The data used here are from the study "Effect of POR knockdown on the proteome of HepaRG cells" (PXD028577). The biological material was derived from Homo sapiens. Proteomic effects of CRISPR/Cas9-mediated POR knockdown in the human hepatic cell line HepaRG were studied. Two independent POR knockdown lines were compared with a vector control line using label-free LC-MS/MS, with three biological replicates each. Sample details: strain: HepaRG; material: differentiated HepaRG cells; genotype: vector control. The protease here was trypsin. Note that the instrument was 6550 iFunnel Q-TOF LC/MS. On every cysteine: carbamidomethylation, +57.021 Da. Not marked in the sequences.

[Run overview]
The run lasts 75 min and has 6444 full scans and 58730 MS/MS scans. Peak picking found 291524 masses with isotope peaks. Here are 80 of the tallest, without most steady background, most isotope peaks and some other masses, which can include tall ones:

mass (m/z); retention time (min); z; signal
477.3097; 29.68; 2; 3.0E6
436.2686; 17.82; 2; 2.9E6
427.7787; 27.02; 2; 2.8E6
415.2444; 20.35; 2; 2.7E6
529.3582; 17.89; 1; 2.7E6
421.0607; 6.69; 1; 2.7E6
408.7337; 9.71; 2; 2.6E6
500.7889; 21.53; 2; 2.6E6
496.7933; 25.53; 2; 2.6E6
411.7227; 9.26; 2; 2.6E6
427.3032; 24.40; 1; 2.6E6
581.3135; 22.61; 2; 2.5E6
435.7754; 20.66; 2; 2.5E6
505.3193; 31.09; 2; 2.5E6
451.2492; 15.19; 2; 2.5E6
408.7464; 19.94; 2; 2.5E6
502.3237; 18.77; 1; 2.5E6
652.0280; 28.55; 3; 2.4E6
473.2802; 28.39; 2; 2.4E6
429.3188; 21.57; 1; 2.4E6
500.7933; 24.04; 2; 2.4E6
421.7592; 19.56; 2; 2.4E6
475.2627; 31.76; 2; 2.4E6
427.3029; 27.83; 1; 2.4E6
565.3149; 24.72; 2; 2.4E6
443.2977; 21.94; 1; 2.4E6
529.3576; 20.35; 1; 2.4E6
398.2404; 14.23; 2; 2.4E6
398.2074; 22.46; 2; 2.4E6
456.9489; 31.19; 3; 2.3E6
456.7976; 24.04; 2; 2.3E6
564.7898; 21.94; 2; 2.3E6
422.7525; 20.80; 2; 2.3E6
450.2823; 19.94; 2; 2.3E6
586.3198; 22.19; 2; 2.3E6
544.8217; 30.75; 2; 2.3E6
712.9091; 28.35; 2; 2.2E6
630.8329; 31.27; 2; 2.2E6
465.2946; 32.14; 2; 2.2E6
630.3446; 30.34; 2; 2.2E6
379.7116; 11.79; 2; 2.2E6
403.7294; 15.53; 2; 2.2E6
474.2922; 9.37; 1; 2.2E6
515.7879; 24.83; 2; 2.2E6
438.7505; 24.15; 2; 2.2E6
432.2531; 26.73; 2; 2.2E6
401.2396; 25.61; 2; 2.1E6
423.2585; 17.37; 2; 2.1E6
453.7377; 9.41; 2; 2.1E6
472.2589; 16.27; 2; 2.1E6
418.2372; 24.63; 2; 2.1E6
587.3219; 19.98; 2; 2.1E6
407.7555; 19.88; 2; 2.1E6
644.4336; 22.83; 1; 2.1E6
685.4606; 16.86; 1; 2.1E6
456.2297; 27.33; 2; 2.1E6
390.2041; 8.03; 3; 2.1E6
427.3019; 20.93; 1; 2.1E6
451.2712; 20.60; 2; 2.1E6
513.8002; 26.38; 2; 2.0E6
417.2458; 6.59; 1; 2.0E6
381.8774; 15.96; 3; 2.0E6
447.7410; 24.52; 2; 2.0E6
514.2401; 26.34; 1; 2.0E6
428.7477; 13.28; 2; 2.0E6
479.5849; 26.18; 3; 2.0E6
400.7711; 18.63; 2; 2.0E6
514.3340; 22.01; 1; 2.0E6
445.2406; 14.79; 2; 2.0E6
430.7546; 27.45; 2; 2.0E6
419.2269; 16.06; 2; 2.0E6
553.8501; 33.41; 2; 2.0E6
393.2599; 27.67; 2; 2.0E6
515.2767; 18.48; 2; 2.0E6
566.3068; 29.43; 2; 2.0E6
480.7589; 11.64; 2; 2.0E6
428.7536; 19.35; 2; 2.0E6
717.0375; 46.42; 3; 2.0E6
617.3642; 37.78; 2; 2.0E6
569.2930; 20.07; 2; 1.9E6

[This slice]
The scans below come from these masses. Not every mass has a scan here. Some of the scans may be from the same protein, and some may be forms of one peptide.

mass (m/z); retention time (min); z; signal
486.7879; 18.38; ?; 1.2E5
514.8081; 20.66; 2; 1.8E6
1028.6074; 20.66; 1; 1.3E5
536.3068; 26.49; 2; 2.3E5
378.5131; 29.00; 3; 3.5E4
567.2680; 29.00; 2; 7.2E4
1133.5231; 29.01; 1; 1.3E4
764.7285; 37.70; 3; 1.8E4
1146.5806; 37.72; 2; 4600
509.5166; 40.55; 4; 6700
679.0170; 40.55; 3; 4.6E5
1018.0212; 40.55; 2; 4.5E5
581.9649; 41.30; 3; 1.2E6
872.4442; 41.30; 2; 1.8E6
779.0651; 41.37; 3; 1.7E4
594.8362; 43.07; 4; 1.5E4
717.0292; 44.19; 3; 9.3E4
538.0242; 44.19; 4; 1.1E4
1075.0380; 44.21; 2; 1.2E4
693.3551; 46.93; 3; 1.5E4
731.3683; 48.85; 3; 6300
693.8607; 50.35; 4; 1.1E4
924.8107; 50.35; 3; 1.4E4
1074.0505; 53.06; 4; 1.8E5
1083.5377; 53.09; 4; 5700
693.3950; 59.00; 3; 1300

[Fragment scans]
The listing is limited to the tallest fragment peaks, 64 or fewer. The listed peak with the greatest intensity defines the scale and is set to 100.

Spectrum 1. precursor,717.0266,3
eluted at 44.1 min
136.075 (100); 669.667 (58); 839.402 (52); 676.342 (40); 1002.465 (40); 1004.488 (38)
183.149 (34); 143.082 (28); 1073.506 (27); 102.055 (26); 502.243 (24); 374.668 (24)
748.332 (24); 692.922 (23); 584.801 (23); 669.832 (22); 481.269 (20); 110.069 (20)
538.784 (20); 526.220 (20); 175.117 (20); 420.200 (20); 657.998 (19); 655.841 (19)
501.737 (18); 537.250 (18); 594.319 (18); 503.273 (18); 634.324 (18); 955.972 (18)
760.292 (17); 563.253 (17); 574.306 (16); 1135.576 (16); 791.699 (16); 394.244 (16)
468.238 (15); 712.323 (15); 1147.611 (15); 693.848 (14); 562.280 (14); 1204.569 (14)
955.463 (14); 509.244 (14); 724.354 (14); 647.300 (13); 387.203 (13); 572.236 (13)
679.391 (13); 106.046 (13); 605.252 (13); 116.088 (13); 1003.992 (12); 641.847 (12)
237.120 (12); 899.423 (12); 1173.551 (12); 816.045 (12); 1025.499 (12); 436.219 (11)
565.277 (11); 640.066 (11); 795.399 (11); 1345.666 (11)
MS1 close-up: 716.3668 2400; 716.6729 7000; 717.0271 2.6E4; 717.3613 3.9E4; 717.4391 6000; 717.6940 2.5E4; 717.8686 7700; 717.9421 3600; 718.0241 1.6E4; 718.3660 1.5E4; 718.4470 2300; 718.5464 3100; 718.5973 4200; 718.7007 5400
Peak labels:
175.117 → y1 +R
563.253 → y4 +DCI
676.342 → y5 +I
839.402 → y6 +Y
420.200 → y6²⁺
1002.465 → y7 +Y
501.737 → y7²⁺
1073.506 → y8 +A
537.250 → y8²⁺
955.463 → y16²⁺
1003.992 → y17²⁺ +P
669.667 → y17³⁺
143.082 → b2 +AA
468.238 → b5 +PLD
503.273 → b10²⁺
538.784 → b11²⁺ +A
1147.611 → b12 +A
574.306 → b12²⁺
655.841 → b13²⁺ +Y
110.069 → Imm-H
136.075 → Imm-Y
955.972 → y16²⁺ isotope
Best candidate: AAPLDSIHSLAAYYIDCIR (99%)

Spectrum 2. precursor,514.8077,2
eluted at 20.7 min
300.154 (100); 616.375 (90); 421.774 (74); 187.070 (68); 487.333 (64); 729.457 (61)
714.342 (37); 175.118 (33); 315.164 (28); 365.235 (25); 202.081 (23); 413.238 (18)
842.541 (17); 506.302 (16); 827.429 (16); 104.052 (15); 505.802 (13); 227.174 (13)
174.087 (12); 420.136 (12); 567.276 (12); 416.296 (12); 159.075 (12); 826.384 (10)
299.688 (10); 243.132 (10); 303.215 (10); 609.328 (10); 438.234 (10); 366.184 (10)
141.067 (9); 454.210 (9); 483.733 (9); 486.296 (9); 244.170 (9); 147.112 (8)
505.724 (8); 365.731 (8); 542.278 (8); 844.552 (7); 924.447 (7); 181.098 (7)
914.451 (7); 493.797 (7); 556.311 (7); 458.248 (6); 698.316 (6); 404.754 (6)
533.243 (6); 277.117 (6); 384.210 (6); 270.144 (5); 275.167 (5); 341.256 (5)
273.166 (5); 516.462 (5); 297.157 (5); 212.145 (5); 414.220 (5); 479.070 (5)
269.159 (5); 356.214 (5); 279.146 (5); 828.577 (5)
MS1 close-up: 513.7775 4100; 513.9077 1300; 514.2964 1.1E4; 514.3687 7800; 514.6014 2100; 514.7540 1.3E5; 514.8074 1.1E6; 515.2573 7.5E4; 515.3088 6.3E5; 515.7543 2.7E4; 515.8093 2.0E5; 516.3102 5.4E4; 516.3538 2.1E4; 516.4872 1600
Peak labels:
175.118 → y1 +R
303.215 → y2 +K
416.296 → y3 +I
487.333 → y4 +A
244.170 → y4²⁺
616.375 → y5 +E
729.457 → y6 +L
365.235 → y6²⁺
842.541 → y7 +L
421.774 → y7²⁺
486.296 → y8²⁺ +E
187.070 → b2 +GE
300.154 → b3 +L
413.238 → b4 +L
542.278 → b5 +E
299.688 → y5-H2O²⁺
159.075 → a2
505.802 → p-H2O²⁺
227.174 → int. LL
243.132 → int. EL
356.214 → int. ELL
506.302 → p-H2O²⁺ isotope
Best candidate: GELLEAIKR (99%)

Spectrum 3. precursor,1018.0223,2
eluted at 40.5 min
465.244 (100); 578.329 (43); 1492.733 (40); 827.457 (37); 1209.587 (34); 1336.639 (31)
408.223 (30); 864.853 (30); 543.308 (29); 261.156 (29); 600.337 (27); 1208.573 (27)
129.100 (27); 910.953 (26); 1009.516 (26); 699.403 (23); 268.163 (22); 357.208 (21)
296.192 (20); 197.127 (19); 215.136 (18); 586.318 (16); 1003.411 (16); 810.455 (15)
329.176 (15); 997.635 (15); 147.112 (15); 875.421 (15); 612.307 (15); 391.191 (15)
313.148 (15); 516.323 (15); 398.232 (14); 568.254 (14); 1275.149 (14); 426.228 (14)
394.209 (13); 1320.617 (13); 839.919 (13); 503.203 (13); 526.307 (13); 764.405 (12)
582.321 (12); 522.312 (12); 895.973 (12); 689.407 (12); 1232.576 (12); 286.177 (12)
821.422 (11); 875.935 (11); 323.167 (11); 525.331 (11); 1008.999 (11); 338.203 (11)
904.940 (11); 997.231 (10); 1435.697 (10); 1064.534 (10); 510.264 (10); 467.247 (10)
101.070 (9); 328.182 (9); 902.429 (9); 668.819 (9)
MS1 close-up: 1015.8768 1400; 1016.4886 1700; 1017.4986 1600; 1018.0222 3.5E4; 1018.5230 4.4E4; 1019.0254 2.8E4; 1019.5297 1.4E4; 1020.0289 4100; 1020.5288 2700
Peak labels:
147.112 → y1 +K
261.156 → y2 +N
408.223 → y3 +F
465.244 → y4 +G
578.329 → y5 +L
764.405 → y6 +W
821.422 → y7 +G
1064.534 → y9 +GW
1208.573 → y11 +GS
1336.639 → y12 +Q
668.819 → y12²⁺
1435.697 → y13 +V
1492.733 → y14 +G
839.919 → y16²⁺ +SV
910.953 → y18²⁺ +AA
215.136 → b2 +LT
286.177 → b3 +A
357.208 → b4 +A
543.308 → b6 +SV
600.337 → b7 +G
699.403 → b8 +V
827.457 → b9 +Q
391.191 → y3-NH3
902.429 → y18-NH3²⁺
197.127 → b2-H2O
268.163 → b3-H2O
426.228 → b5-H2O
582.321 → b7-H2O
1008.999 → p-H2O²⁺
1009.516 → p-NH3²⁺
101.070 → Imm-Q
Best candidate: LTAASVGVQGSGWGWLGFNK (99%)

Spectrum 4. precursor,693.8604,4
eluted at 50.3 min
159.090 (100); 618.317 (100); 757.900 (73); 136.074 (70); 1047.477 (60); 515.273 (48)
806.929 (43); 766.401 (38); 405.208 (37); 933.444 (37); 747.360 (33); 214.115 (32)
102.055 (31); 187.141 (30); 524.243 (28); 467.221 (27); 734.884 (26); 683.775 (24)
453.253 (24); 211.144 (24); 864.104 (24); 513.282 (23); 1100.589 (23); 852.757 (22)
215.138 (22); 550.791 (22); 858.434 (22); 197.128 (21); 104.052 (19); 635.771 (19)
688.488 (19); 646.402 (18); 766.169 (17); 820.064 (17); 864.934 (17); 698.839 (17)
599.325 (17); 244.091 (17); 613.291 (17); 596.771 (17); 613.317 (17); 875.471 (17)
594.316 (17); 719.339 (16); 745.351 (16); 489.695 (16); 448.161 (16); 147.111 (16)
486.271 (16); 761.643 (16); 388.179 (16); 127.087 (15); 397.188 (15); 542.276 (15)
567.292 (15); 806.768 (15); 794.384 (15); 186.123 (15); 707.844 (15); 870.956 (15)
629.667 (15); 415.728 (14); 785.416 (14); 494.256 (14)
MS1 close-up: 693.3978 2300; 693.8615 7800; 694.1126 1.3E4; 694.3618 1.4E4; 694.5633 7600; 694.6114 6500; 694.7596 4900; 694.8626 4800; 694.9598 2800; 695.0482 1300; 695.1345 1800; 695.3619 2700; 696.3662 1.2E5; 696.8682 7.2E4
Peak labels:
405.208 → y3 +TER
618.317 → y5 +NV
747.360 → y6 +E
933.444 → y7 +W
467.221 → y7²⁺
1047.477 → y8 +N
524.243 → y8²⁺
214.115 → b2 +NV
745.351 → b6
858.434 → b7 +L
515.273 → b8²⁺ +K[+43.0058]
1100.589 → b9 +A
550.791 → b9²⁺
806.929 → b13²⁺
388.179 → y3-NH3
486.271 → y4-H2O
542.276 → b9-NH3²⁺
186.123 → a2
244.091 → int. EN
513.282 → int. IWNV
102.055 → Imm-E
136.074 → Imm-Y
159.090 → Imm-W
Best candidate: NVRPDYLK[+43.0058]AIWNVINWENVTER (90%)

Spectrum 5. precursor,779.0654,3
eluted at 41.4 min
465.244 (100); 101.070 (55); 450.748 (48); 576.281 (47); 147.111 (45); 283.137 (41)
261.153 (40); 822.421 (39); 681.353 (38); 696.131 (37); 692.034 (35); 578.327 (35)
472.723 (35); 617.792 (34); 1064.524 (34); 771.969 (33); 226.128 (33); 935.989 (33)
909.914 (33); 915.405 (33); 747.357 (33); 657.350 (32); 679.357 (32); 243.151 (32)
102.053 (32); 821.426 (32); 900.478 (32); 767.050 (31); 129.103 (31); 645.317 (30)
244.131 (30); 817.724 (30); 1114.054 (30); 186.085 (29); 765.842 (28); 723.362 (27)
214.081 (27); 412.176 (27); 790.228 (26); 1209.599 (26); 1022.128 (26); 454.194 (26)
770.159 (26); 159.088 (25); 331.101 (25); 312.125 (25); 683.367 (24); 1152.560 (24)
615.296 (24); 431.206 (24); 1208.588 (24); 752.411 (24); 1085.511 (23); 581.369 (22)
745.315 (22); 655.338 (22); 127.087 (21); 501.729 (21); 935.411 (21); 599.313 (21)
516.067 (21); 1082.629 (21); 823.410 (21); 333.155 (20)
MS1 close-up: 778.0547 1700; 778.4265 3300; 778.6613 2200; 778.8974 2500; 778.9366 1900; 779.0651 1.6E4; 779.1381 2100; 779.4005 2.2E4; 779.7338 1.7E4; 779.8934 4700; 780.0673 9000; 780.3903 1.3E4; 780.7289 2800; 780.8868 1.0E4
Peak labels:
147.111 → y1 +K
261.153 → y2 +N
465.244 → y4 +GF
578.327 → y5 +L
821.426 → y7 +GW
1064.524 → y9 +GW
576.281 → y10²⁺ +S
1208.588 → y11 +G
657.350 → b6
900.478 → b9 +SVG
450.748 → b9²⁺
935.989 → b18²⁺
129.103 → y1-H2O
244.131 → y2-NH3
283.137 → b2-H2O
101.070 → Imm-Q
102.053 → Imm-E
1209.599 → y11 isotope
Best candidate: [+43.0058]-EKLTAASVGVQGSGWGWLGFNK (25%) / EK[+43.0058]LTAASVGVQGSGWGWLGFNK (15%) / something else (60%)

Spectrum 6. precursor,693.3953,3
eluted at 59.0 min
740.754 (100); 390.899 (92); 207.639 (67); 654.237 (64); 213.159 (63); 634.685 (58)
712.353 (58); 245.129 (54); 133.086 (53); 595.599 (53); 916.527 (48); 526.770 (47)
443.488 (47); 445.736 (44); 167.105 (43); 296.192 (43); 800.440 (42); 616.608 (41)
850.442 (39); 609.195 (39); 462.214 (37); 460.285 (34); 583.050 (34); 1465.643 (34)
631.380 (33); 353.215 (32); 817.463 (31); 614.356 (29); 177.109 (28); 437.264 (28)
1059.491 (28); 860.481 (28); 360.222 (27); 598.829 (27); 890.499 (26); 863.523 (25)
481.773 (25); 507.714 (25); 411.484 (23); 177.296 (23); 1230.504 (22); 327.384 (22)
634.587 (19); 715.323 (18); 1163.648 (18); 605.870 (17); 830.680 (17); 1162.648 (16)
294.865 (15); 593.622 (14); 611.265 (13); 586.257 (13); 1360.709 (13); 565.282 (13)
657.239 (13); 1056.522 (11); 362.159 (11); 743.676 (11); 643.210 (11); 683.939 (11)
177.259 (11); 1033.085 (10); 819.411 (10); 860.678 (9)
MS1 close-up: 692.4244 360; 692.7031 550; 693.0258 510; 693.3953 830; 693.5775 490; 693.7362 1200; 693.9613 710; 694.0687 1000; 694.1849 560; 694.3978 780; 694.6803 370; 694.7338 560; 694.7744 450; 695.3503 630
Peak labels:
460.285 → y4
631.380 → y5 +K[+43.0058]
817.463 → y6 +W
916.527 → y7 +V
213.159 → b2 +VL
360.222 → b3 +F
1162.648 → b11
860.481 → b15²⁺
614.356 → y5-NH3
800.440 → y6-NH3
1163.648 → b11 isotope
Best candidate: VLFPATGYLSIVWK[+43.0058]TLAR (40%) / something else (60%)

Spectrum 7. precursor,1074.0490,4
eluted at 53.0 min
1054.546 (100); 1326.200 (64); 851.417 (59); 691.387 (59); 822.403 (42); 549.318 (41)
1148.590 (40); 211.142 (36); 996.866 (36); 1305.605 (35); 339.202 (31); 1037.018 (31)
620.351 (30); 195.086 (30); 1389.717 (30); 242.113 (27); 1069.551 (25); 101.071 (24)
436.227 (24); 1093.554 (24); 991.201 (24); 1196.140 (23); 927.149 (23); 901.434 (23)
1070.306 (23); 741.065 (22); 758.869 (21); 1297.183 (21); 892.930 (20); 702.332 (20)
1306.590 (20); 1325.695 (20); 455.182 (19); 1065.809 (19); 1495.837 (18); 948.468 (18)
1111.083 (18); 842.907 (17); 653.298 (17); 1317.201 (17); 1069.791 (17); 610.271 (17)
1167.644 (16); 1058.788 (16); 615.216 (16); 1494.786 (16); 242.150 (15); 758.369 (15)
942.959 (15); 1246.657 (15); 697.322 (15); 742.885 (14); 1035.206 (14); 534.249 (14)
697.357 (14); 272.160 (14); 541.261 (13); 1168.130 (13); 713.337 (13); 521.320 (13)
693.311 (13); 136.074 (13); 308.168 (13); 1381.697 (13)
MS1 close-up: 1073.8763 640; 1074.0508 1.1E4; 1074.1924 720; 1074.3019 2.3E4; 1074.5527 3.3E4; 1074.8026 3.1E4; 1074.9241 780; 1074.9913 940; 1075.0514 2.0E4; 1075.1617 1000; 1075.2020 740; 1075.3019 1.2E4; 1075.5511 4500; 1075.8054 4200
Peak labels:
892.930 → y14²⁺
1054.546 → y17²⁺ +PLL
1111.083 → y18²⁺ +I
741.065 → y18³⁺
1167.644 → y19²⁺ +L
1196.140 → y20²⁺ +G
1246.657 → y21²⁺ +T
1297.183 → y22²⁺ +T
1325.695 → y23²⁺ +G
1389.717 → y24²⁺ +Q
1494.786 → y26²⁺ +PL
996.866 → y26³⁺
1035.206 → y27³⁺ +D
195.086 → b2 +GH
308.168 → b3 +L
436.227 → b4 +Q
549.318 → b5 +I
620.351 → b6 +A
691.387 → b7 +A
851.417 → b8 +C
948.468 → b9 +P
1305.605 → b12 +NQD
653.298 → b12²⁺
758.369 → b14²⁺ +PL
822.403 → b15²⁺ +Q
901.434 → b17²⁺ +GT
1037.018 → b20²⁺ +TGL
1093.554 → b21²⁺ +I
697.357 → y5-NH3
1317.201 → y23-NH3²⁺
693.311 → b13-NH3²⁺
942.959 → b18-H2O²⁺
521.320 → a5
1069.551 → p-H2O⁴⁺
1069.791 → p-NH3⁴⁺
211.142 → int. PL
242.150 → int. LQ
272.160 → int. TGL
339.202 → int. PLQ
101.071 → Imm-Q
136.074 → Imm-Y
758.869 → b14²⁺ isotope
Best candidate: GHLQIAACPNQDPLQGTTGLIPLLGIDVWEHAYYLQYK (99%)

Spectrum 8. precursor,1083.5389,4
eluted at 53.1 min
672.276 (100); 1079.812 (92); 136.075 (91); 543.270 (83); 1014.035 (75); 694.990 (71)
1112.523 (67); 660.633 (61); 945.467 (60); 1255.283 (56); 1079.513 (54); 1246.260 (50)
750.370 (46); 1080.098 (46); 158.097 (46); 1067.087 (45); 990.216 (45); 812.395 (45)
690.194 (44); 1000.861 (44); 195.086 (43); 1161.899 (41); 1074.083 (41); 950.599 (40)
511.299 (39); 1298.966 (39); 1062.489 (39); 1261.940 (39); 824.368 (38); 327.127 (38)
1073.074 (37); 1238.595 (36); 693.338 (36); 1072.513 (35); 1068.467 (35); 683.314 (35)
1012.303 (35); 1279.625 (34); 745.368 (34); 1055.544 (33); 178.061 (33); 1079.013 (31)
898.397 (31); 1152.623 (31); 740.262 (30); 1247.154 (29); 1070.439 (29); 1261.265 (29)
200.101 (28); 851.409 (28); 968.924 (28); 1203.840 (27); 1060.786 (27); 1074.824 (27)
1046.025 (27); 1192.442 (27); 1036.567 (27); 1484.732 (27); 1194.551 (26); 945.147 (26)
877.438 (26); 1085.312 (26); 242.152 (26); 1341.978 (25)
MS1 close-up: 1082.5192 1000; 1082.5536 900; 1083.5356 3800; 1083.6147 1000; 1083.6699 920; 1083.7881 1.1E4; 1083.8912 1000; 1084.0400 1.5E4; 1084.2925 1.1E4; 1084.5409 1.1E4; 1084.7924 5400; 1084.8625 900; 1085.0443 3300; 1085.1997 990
Peak labels:
877.438 → y6
543.270 → y8²⁺ +HA
750.370 → y11²⁺ +VWE
1341.978 → y35³⁺
195.086 → b2 +GH
851.409 → b8
672.276 → b12²⁺
1112.523 → b21²⁺
1046.025 → y17-NH3²⁺
136.075 → Imm-Y
Best candidate: GHLQIAACPNQDPLQGTTGLIPLLGIDVWEHAYYLQYK plus a potassium ion in place of a proton (+37.956 Da), site not determined (40%) / something else (60%)

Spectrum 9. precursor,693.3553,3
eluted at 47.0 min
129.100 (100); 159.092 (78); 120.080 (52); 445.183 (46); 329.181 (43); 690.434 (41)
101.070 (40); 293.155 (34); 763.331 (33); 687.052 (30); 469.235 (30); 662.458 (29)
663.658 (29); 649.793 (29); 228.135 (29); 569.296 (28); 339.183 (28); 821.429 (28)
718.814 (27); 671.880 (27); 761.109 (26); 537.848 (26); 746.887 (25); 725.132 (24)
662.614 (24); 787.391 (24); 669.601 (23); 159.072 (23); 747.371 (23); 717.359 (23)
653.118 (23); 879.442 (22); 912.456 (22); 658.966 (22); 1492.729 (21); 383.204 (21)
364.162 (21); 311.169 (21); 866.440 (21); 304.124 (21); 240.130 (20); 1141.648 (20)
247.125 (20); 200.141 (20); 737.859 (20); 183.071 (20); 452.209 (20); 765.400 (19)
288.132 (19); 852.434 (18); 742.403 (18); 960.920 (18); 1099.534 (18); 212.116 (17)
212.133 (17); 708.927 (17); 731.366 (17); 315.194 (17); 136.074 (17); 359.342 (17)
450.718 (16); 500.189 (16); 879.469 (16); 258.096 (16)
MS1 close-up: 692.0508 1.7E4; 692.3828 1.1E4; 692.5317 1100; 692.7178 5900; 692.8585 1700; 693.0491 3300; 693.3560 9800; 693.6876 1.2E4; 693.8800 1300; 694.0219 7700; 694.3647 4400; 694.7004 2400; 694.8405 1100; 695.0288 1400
Peak labels:
821.429 → y7
1492.729 → y14
329.181 → b3 +[+43.0058]-LTA
742.403 → b8
747.371 → y6-NH3
737.859 → y14-H2O²⁺
787.391 → y15-H2O²⁺
866.440 → y17-H2O²⁺
240.130 → b2-H2O
311.169 → b3-H2O
469.235 → b5-H2O
129.100 → a1
101.070 → Imm-Q
120.080 → Imm-F
159.092 → Imm-W
Best candidate: [+43.0058]-LTAASVGVQGSGWGWLGFNK (30%) / something else (70%)

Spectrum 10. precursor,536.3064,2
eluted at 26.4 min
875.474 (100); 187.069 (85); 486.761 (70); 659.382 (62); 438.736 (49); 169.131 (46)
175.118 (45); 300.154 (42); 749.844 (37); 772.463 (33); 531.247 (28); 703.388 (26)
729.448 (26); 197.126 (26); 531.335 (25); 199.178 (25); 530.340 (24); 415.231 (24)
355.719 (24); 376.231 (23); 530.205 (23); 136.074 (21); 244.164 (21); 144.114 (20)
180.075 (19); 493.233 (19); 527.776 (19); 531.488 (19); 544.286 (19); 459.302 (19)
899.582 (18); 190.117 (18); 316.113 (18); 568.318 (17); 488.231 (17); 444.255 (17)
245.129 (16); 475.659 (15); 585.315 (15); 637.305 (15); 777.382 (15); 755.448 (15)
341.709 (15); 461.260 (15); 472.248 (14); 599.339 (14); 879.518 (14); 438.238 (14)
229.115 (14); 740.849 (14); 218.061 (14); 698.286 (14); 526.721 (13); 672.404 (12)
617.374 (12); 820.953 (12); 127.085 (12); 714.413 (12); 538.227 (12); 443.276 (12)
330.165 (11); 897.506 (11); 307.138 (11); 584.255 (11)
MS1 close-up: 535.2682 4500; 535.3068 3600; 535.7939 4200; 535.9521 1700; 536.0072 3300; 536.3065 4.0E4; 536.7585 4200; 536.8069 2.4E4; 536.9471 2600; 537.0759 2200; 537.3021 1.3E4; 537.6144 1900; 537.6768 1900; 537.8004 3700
Against scan 2, the neutral mass is about 43.00 Da heavier. The peaks in common include scan 2's b2, b3 and y1. Moved by the same mass, divided by the ion's charge: that scan's y3 to 459.302, y4 to 530.340, y5 to 659.382, y6 to 772.463, y7²⁺ to 443.276.
Peak labels:
175.118 → y1 +R
459.302 → y3 +IK[+43.0058]
530.340 → y4 +A
659.382 → y5 +E
772.463 → y6 +L
443.276 → y7²⁺ +L
187.069 → b2 +GE
300.154 → b3 +L
897.506 → b8
755.448 → y6-NH3
Best candidate: GELLEAIK[+43.0058]R (90%)

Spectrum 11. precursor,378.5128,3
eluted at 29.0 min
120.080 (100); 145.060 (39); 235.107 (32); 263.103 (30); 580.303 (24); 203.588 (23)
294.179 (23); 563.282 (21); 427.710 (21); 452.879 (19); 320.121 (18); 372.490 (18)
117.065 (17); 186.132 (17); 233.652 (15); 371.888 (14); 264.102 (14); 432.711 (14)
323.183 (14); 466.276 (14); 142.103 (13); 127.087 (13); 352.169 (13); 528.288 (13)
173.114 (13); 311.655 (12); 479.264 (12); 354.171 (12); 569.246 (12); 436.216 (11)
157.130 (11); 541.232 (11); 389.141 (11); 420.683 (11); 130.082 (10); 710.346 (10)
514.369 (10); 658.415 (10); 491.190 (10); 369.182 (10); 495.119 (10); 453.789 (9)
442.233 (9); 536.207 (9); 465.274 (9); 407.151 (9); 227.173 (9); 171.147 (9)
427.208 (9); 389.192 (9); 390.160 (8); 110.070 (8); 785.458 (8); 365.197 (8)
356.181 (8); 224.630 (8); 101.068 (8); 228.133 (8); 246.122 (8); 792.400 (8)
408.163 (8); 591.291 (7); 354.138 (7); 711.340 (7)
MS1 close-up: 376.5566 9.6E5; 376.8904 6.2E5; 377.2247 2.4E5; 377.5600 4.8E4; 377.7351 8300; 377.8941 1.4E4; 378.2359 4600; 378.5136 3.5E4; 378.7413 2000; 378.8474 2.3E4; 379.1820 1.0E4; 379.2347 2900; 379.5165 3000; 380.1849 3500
Peak labels:
294.179 → y2 +FK
465.274 → y3 +K[+43.0058]
580.303 → y4 +D
436.216 → y7²⁺ +GSF
263.103 → b2 +DF
320.121 → b3 +G
407.151 → b4 +S
420.683 → b7²⁺ +FDK[+43.0058]
224.630 → y3-NH3²⁺
563.282 → y4-NH3
710.346 → y5-NH3
427.208 → y7-H2O²⁺
427.710 → y7-NH3²⁺
389.141 → b4-H2O
536.207 → b5-H2O
235.107 → a2
120.080 → Imm-F
Best candidate: DFGSFDK[+43.0058]FK (85%) / DFGSFDKFK[+43.0058] (5%)

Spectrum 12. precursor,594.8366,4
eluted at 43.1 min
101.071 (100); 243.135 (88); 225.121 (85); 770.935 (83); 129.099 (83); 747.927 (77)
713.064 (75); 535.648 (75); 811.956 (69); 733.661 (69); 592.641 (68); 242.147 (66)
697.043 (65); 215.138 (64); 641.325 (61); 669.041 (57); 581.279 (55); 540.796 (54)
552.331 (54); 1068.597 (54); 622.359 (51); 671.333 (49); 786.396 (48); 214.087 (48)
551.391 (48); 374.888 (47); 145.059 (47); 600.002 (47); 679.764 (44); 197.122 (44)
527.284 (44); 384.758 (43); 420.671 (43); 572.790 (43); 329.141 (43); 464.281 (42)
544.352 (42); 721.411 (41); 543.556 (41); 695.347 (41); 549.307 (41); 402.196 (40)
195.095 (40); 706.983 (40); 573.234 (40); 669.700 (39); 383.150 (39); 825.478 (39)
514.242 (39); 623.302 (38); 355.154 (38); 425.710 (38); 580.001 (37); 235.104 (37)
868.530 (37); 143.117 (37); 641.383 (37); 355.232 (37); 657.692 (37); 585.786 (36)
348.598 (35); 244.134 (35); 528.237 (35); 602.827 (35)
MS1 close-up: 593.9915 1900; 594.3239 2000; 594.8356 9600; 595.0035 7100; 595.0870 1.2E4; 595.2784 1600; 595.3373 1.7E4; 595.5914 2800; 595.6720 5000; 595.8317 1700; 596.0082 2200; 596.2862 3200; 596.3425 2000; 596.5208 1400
Peak labels:
1068.597 → y9
747.927 → y13²⁺
811.956 → y14²⁺ +Q
242.147 → b2 +LQ
355.232 → b3 +L
527.284 → b5 +N[+0.9840]G
641.325 → b6 +N
129.099 → y1-H2O
225.121 → b2-NH3
623.302 → b6-H2O
101.071 → Imm-Q
Best candidate: LQLN[+0.9840]GNLQLELAQVLAQERPK (40%) / LQLNGN[+0.9840]LQLELAQVLAQERPK (15%) / something else (45%)

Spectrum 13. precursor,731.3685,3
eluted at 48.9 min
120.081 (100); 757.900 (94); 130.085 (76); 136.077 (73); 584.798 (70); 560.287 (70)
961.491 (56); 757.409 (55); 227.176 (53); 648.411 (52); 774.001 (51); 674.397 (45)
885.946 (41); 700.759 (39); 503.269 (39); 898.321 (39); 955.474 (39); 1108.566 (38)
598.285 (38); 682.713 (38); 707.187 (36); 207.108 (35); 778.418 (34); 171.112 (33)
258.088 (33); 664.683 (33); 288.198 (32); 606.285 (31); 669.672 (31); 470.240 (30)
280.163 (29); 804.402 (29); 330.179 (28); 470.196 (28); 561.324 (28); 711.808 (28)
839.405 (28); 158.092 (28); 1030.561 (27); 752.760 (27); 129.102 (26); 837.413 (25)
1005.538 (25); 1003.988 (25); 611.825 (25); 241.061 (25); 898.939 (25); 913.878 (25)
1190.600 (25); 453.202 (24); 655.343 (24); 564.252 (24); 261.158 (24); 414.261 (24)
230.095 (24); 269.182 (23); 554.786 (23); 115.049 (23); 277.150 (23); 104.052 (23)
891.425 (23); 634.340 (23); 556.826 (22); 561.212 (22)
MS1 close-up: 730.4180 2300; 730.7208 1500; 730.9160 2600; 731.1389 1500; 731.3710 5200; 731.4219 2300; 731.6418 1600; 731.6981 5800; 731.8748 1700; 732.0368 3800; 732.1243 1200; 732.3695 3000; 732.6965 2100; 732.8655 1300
Against scan 1, this peptide measures about 43.03 Da heavier. Shared peaks include scan 1's y6, y16²⁺ and y17²⁺. Shifted by that mass, divided by the ion's charge: scan 1's b11²⁺ to 560.287.
Peak labels:
288.198 → y2 +IR
839.405 → y6
898.939 → y15²⁺
955.474 → y16²⁺ +L
1003.988 → y17²⁺ +P
115.049 → b1 +[+43.0058]-A
598.285 → b6
560.287 → b11²⁺
1190.600 → b12 +A
564.252 → y9-NH3²⁺
158.092 → a2
136.077 → Imm-Y
Best candidate: [+43.0058]-AAPLDSIHSLAAYYIDCIR (90%)

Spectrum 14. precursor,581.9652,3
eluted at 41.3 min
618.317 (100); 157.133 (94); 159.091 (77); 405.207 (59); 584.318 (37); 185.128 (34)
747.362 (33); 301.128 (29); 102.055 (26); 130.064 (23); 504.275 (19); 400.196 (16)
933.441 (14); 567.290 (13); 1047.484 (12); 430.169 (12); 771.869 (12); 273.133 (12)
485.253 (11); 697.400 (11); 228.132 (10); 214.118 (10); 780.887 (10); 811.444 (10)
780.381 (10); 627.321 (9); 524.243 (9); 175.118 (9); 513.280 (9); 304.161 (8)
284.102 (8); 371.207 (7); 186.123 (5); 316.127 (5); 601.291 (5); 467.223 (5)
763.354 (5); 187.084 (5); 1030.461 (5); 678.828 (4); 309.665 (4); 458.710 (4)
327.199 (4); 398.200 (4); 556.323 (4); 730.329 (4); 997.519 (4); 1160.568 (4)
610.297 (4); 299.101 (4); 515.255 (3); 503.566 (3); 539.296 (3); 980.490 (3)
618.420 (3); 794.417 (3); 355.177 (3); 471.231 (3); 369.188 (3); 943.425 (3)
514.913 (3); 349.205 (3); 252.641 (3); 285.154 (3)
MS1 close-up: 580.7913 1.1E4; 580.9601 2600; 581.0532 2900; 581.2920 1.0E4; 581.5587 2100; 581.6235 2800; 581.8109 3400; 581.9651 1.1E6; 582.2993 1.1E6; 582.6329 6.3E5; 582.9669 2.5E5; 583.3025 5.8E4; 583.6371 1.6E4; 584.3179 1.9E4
Relative to scan 4, the neutral mass is about 1028.54 Da lighter. The peaks in common include scan 4's y3, y5, y6, y7, y7²⁺, y8 and y8²⁺.
Peak labels:
175.118 → y1 +R
304.161 → y2 +E
405.207 → y3 +T
504.275 → y4 +V
252.641 → y4²⁺
618.317 → y5 +N
309.665 → y5²⁺
747.362 → y6 +E
933.441 → y7 +W
467.223 → y7²⁺
1047.484 → y8 +N
524.243 → y8²⁺
1160.568 → y9 +I
780.381 → y12²⁺ +WNV
185.128 → b2 +AI
371.207 → b3 +W
485.253 → b4 +N
584.318 → b5 +V
697.400 → b6 +I
811.444 → b7 +N
997.519 → b8 +W
601.291 → y5-NH3
730.329 → y6-NH3
458.710 → y7-NH3²⁺
1030.461 → y8-NH3
678.828 → y11-NH3²⁺
771.869 → y12-NH3²⁺
567.290 → b5-NH3
794.417 → b7-NH3
980.490 → b8-NH3
157.133 → a2
556.323 → a5
186.123 → int. NV-CO
214.118 → int. NV
228.132 → int. IN
273.133 → int. WN-CO
301.128 → int. WN
316.127 → int. WE
400.196 → int. WNV
430.169 → int. NWE
513.280 → int. IWNV
102.055 → Imm-E
159.091 → Imm-W
780.887 → y12²⁺ isotope
Best candidate: AIWNVINWENVTER (99%)

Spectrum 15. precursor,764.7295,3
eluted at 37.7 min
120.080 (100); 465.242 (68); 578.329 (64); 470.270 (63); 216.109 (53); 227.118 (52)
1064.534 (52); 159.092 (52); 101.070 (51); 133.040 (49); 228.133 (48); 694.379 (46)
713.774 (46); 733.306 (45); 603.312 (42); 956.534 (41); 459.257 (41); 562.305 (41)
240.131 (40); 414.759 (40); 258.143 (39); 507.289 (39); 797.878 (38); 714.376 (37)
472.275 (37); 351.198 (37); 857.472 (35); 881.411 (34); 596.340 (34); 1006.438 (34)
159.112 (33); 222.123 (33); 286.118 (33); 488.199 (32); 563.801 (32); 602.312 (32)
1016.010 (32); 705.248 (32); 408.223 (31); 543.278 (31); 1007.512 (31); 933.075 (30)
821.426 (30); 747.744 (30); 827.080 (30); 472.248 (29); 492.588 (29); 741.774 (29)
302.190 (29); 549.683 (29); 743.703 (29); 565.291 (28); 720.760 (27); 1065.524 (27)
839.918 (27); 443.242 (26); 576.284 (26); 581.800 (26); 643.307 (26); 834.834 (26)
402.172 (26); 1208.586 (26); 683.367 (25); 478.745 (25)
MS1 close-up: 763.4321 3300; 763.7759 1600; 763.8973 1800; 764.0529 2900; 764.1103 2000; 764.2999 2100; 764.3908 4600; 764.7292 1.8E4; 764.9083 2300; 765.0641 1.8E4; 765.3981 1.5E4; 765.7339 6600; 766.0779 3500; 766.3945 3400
Against scan 3, the neutral mass is about 257.14 Da heavier. Shared peaks include scan 3's y3, y4, y5, y7, y9, y11 and y16²⁺. Shifted by that mass: that scan's b2 to 472.275 (b4 here), b7 to 857.472 (b9 here), b8 to 956.534 (b10 here).
Peak labels:
408.223 → y3 +FNK
465.242 → y4 +G
578.329 → y5 +L
821.426 → y7 +GW
1007.512 → y8 +W
1064.534 → y9 +G
576.284 → y10²⁺ +S
1208.586 → y11 +G
839.918 → y16²⁺
258.143 → b2 +EK
472.275 → b4 +LT
351.198 → b7²⁺ +AAS
857.472 → b9 +VG
956.534 → b10 +V
240.131 → b2-H2O
228.133 → b4-NH3²⁺
596.340 → b6-H2O
683.367 → b7-H2O
470.270 → b10-NH3²⁺
562.305 → b12-H2O²⁺
101.070 → Imm-Q
120.080 → Imm-F
159.092 → Imm-W
Best candidate: EKLTAASVGVQGSGWGWLGFNK (99%)

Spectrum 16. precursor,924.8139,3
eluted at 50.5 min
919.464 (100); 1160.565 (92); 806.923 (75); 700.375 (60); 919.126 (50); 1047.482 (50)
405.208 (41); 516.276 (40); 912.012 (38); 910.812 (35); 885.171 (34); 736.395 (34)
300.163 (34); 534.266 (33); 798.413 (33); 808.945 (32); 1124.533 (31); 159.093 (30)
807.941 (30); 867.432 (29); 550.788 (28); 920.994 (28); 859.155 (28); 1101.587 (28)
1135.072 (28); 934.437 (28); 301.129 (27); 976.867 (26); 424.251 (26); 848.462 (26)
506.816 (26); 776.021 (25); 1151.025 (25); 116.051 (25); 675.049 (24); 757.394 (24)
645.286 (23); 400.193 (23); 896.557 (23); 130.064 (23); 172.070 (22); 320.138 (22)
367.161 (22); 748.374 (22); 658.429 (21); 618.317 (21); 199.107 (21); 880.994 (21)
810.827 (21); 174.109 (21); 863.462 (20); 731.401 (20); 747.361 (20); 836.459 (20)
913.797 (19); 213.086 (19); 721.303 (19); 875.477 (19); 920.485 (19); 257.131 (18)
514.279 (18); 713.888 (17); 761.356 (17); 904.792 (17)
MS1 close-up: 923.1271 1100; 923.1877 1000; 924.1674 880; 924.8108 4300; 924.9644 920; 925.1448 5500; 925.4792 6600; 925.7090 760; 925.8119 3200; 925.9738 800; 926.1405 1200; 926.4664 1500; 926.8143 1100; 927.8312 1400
Peak labels: none
Best candidate: unknown

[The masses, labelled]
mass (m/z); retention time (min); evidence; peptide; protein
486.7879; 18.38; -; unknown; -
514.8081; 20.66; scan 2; GELLEAIKR; SOD2
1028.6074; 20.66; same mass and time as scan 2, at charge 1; GELLEAIKR; SOD2
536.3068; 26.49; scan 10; GELLEAIK[+43.0058]R; SOD2
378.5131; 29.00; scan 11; DFGSFDK[+43.0058]FK (site uncertain); SOD2
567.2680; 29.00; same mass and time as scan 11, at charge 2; DFGSFDK[+43.0058]FK (site uncertain); SOD2
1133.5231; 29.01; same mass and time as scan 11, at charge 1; DFGSFDK[+43.0058]FK (site uncertain); SOD2
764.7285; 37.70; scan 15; EKLTAASVGVQGSGWGWLGFNK; SOD2
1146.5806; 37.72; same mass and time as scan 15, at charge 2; EKLTAASVGVQGSGWGWLGFNK; SOD2
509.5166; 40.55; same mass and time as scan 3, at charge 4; LTAASVGVQGSGWGWLGFNK; SOD2
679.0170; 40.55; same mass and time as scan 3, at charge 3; LTAASVGVQGSGWGWLGFNK; SOD2
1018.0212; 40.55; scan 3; LTAASVGVQGSGWGWLGFNK; SOD2
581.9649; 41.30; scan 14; AIWNVINWENVTER; SOD2
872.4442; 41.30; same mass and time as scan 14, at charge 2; AIWNVINWENVTER; SOD2
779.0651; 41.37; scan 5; [+43.0058]-EKLTAASVGVQGSGWGWLGFNK (only a guess); SOD2, if the peptide is right
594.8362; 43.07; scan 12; LQLN[+0.9840]GNLQLELAQVLAQERPK (only a guess); FASN, if the peptide is right
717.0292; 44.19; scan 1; AAPLDSIHSLAAYYIDCIR; FASN
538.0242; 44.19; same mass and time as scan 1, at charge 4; AAPLDSIHSLAAYYIDCIR; FASN
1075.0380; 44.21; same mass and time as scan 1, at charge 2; AAPLDSIHSLAAYYIDCIR; FASN
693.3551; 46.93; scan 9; [+43.0058]-LTAASVGVQGSGWGWLGFNK (only a guess); SOD2, if the peptide is right
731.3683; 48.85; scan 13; [+43.0058]-AAPLDSIHSLAAYYIDCIR; FASN
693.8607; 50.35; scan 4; NVRPDYLK[+43.0058]AIWNVINWENVTER; SOD2
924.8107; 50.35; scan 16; unknown; -
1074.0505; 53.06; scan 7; GHLQIAACPNQDPLQGTTGLIPLLGIDVWEHAYYLQYK; SOD2
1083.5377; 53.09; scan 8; GHLQIAACPNQDPLQGTTGLIPLLGIDVWEHAYYLQYK, carrying a potassium ion in place of a proton (+37.956 Da) at an undetermined site (only a guess); SOD2, if the peptide is right
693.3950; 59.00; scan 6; VLFPATGYLSIVWK[+43.0058]TLAR (only a guess); FASN, if the peptide is right

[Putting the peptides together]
- Scans 2, 3, 4, 7, 10, 11, 14 and 15: 7 peptides of Superoxide dismutase [Mn], mitochondrial (SOD2, P04179). These scans cover residues 115-154 and 157-216 of its 222 residues. Scans 5, 8 and 9 may belong here too.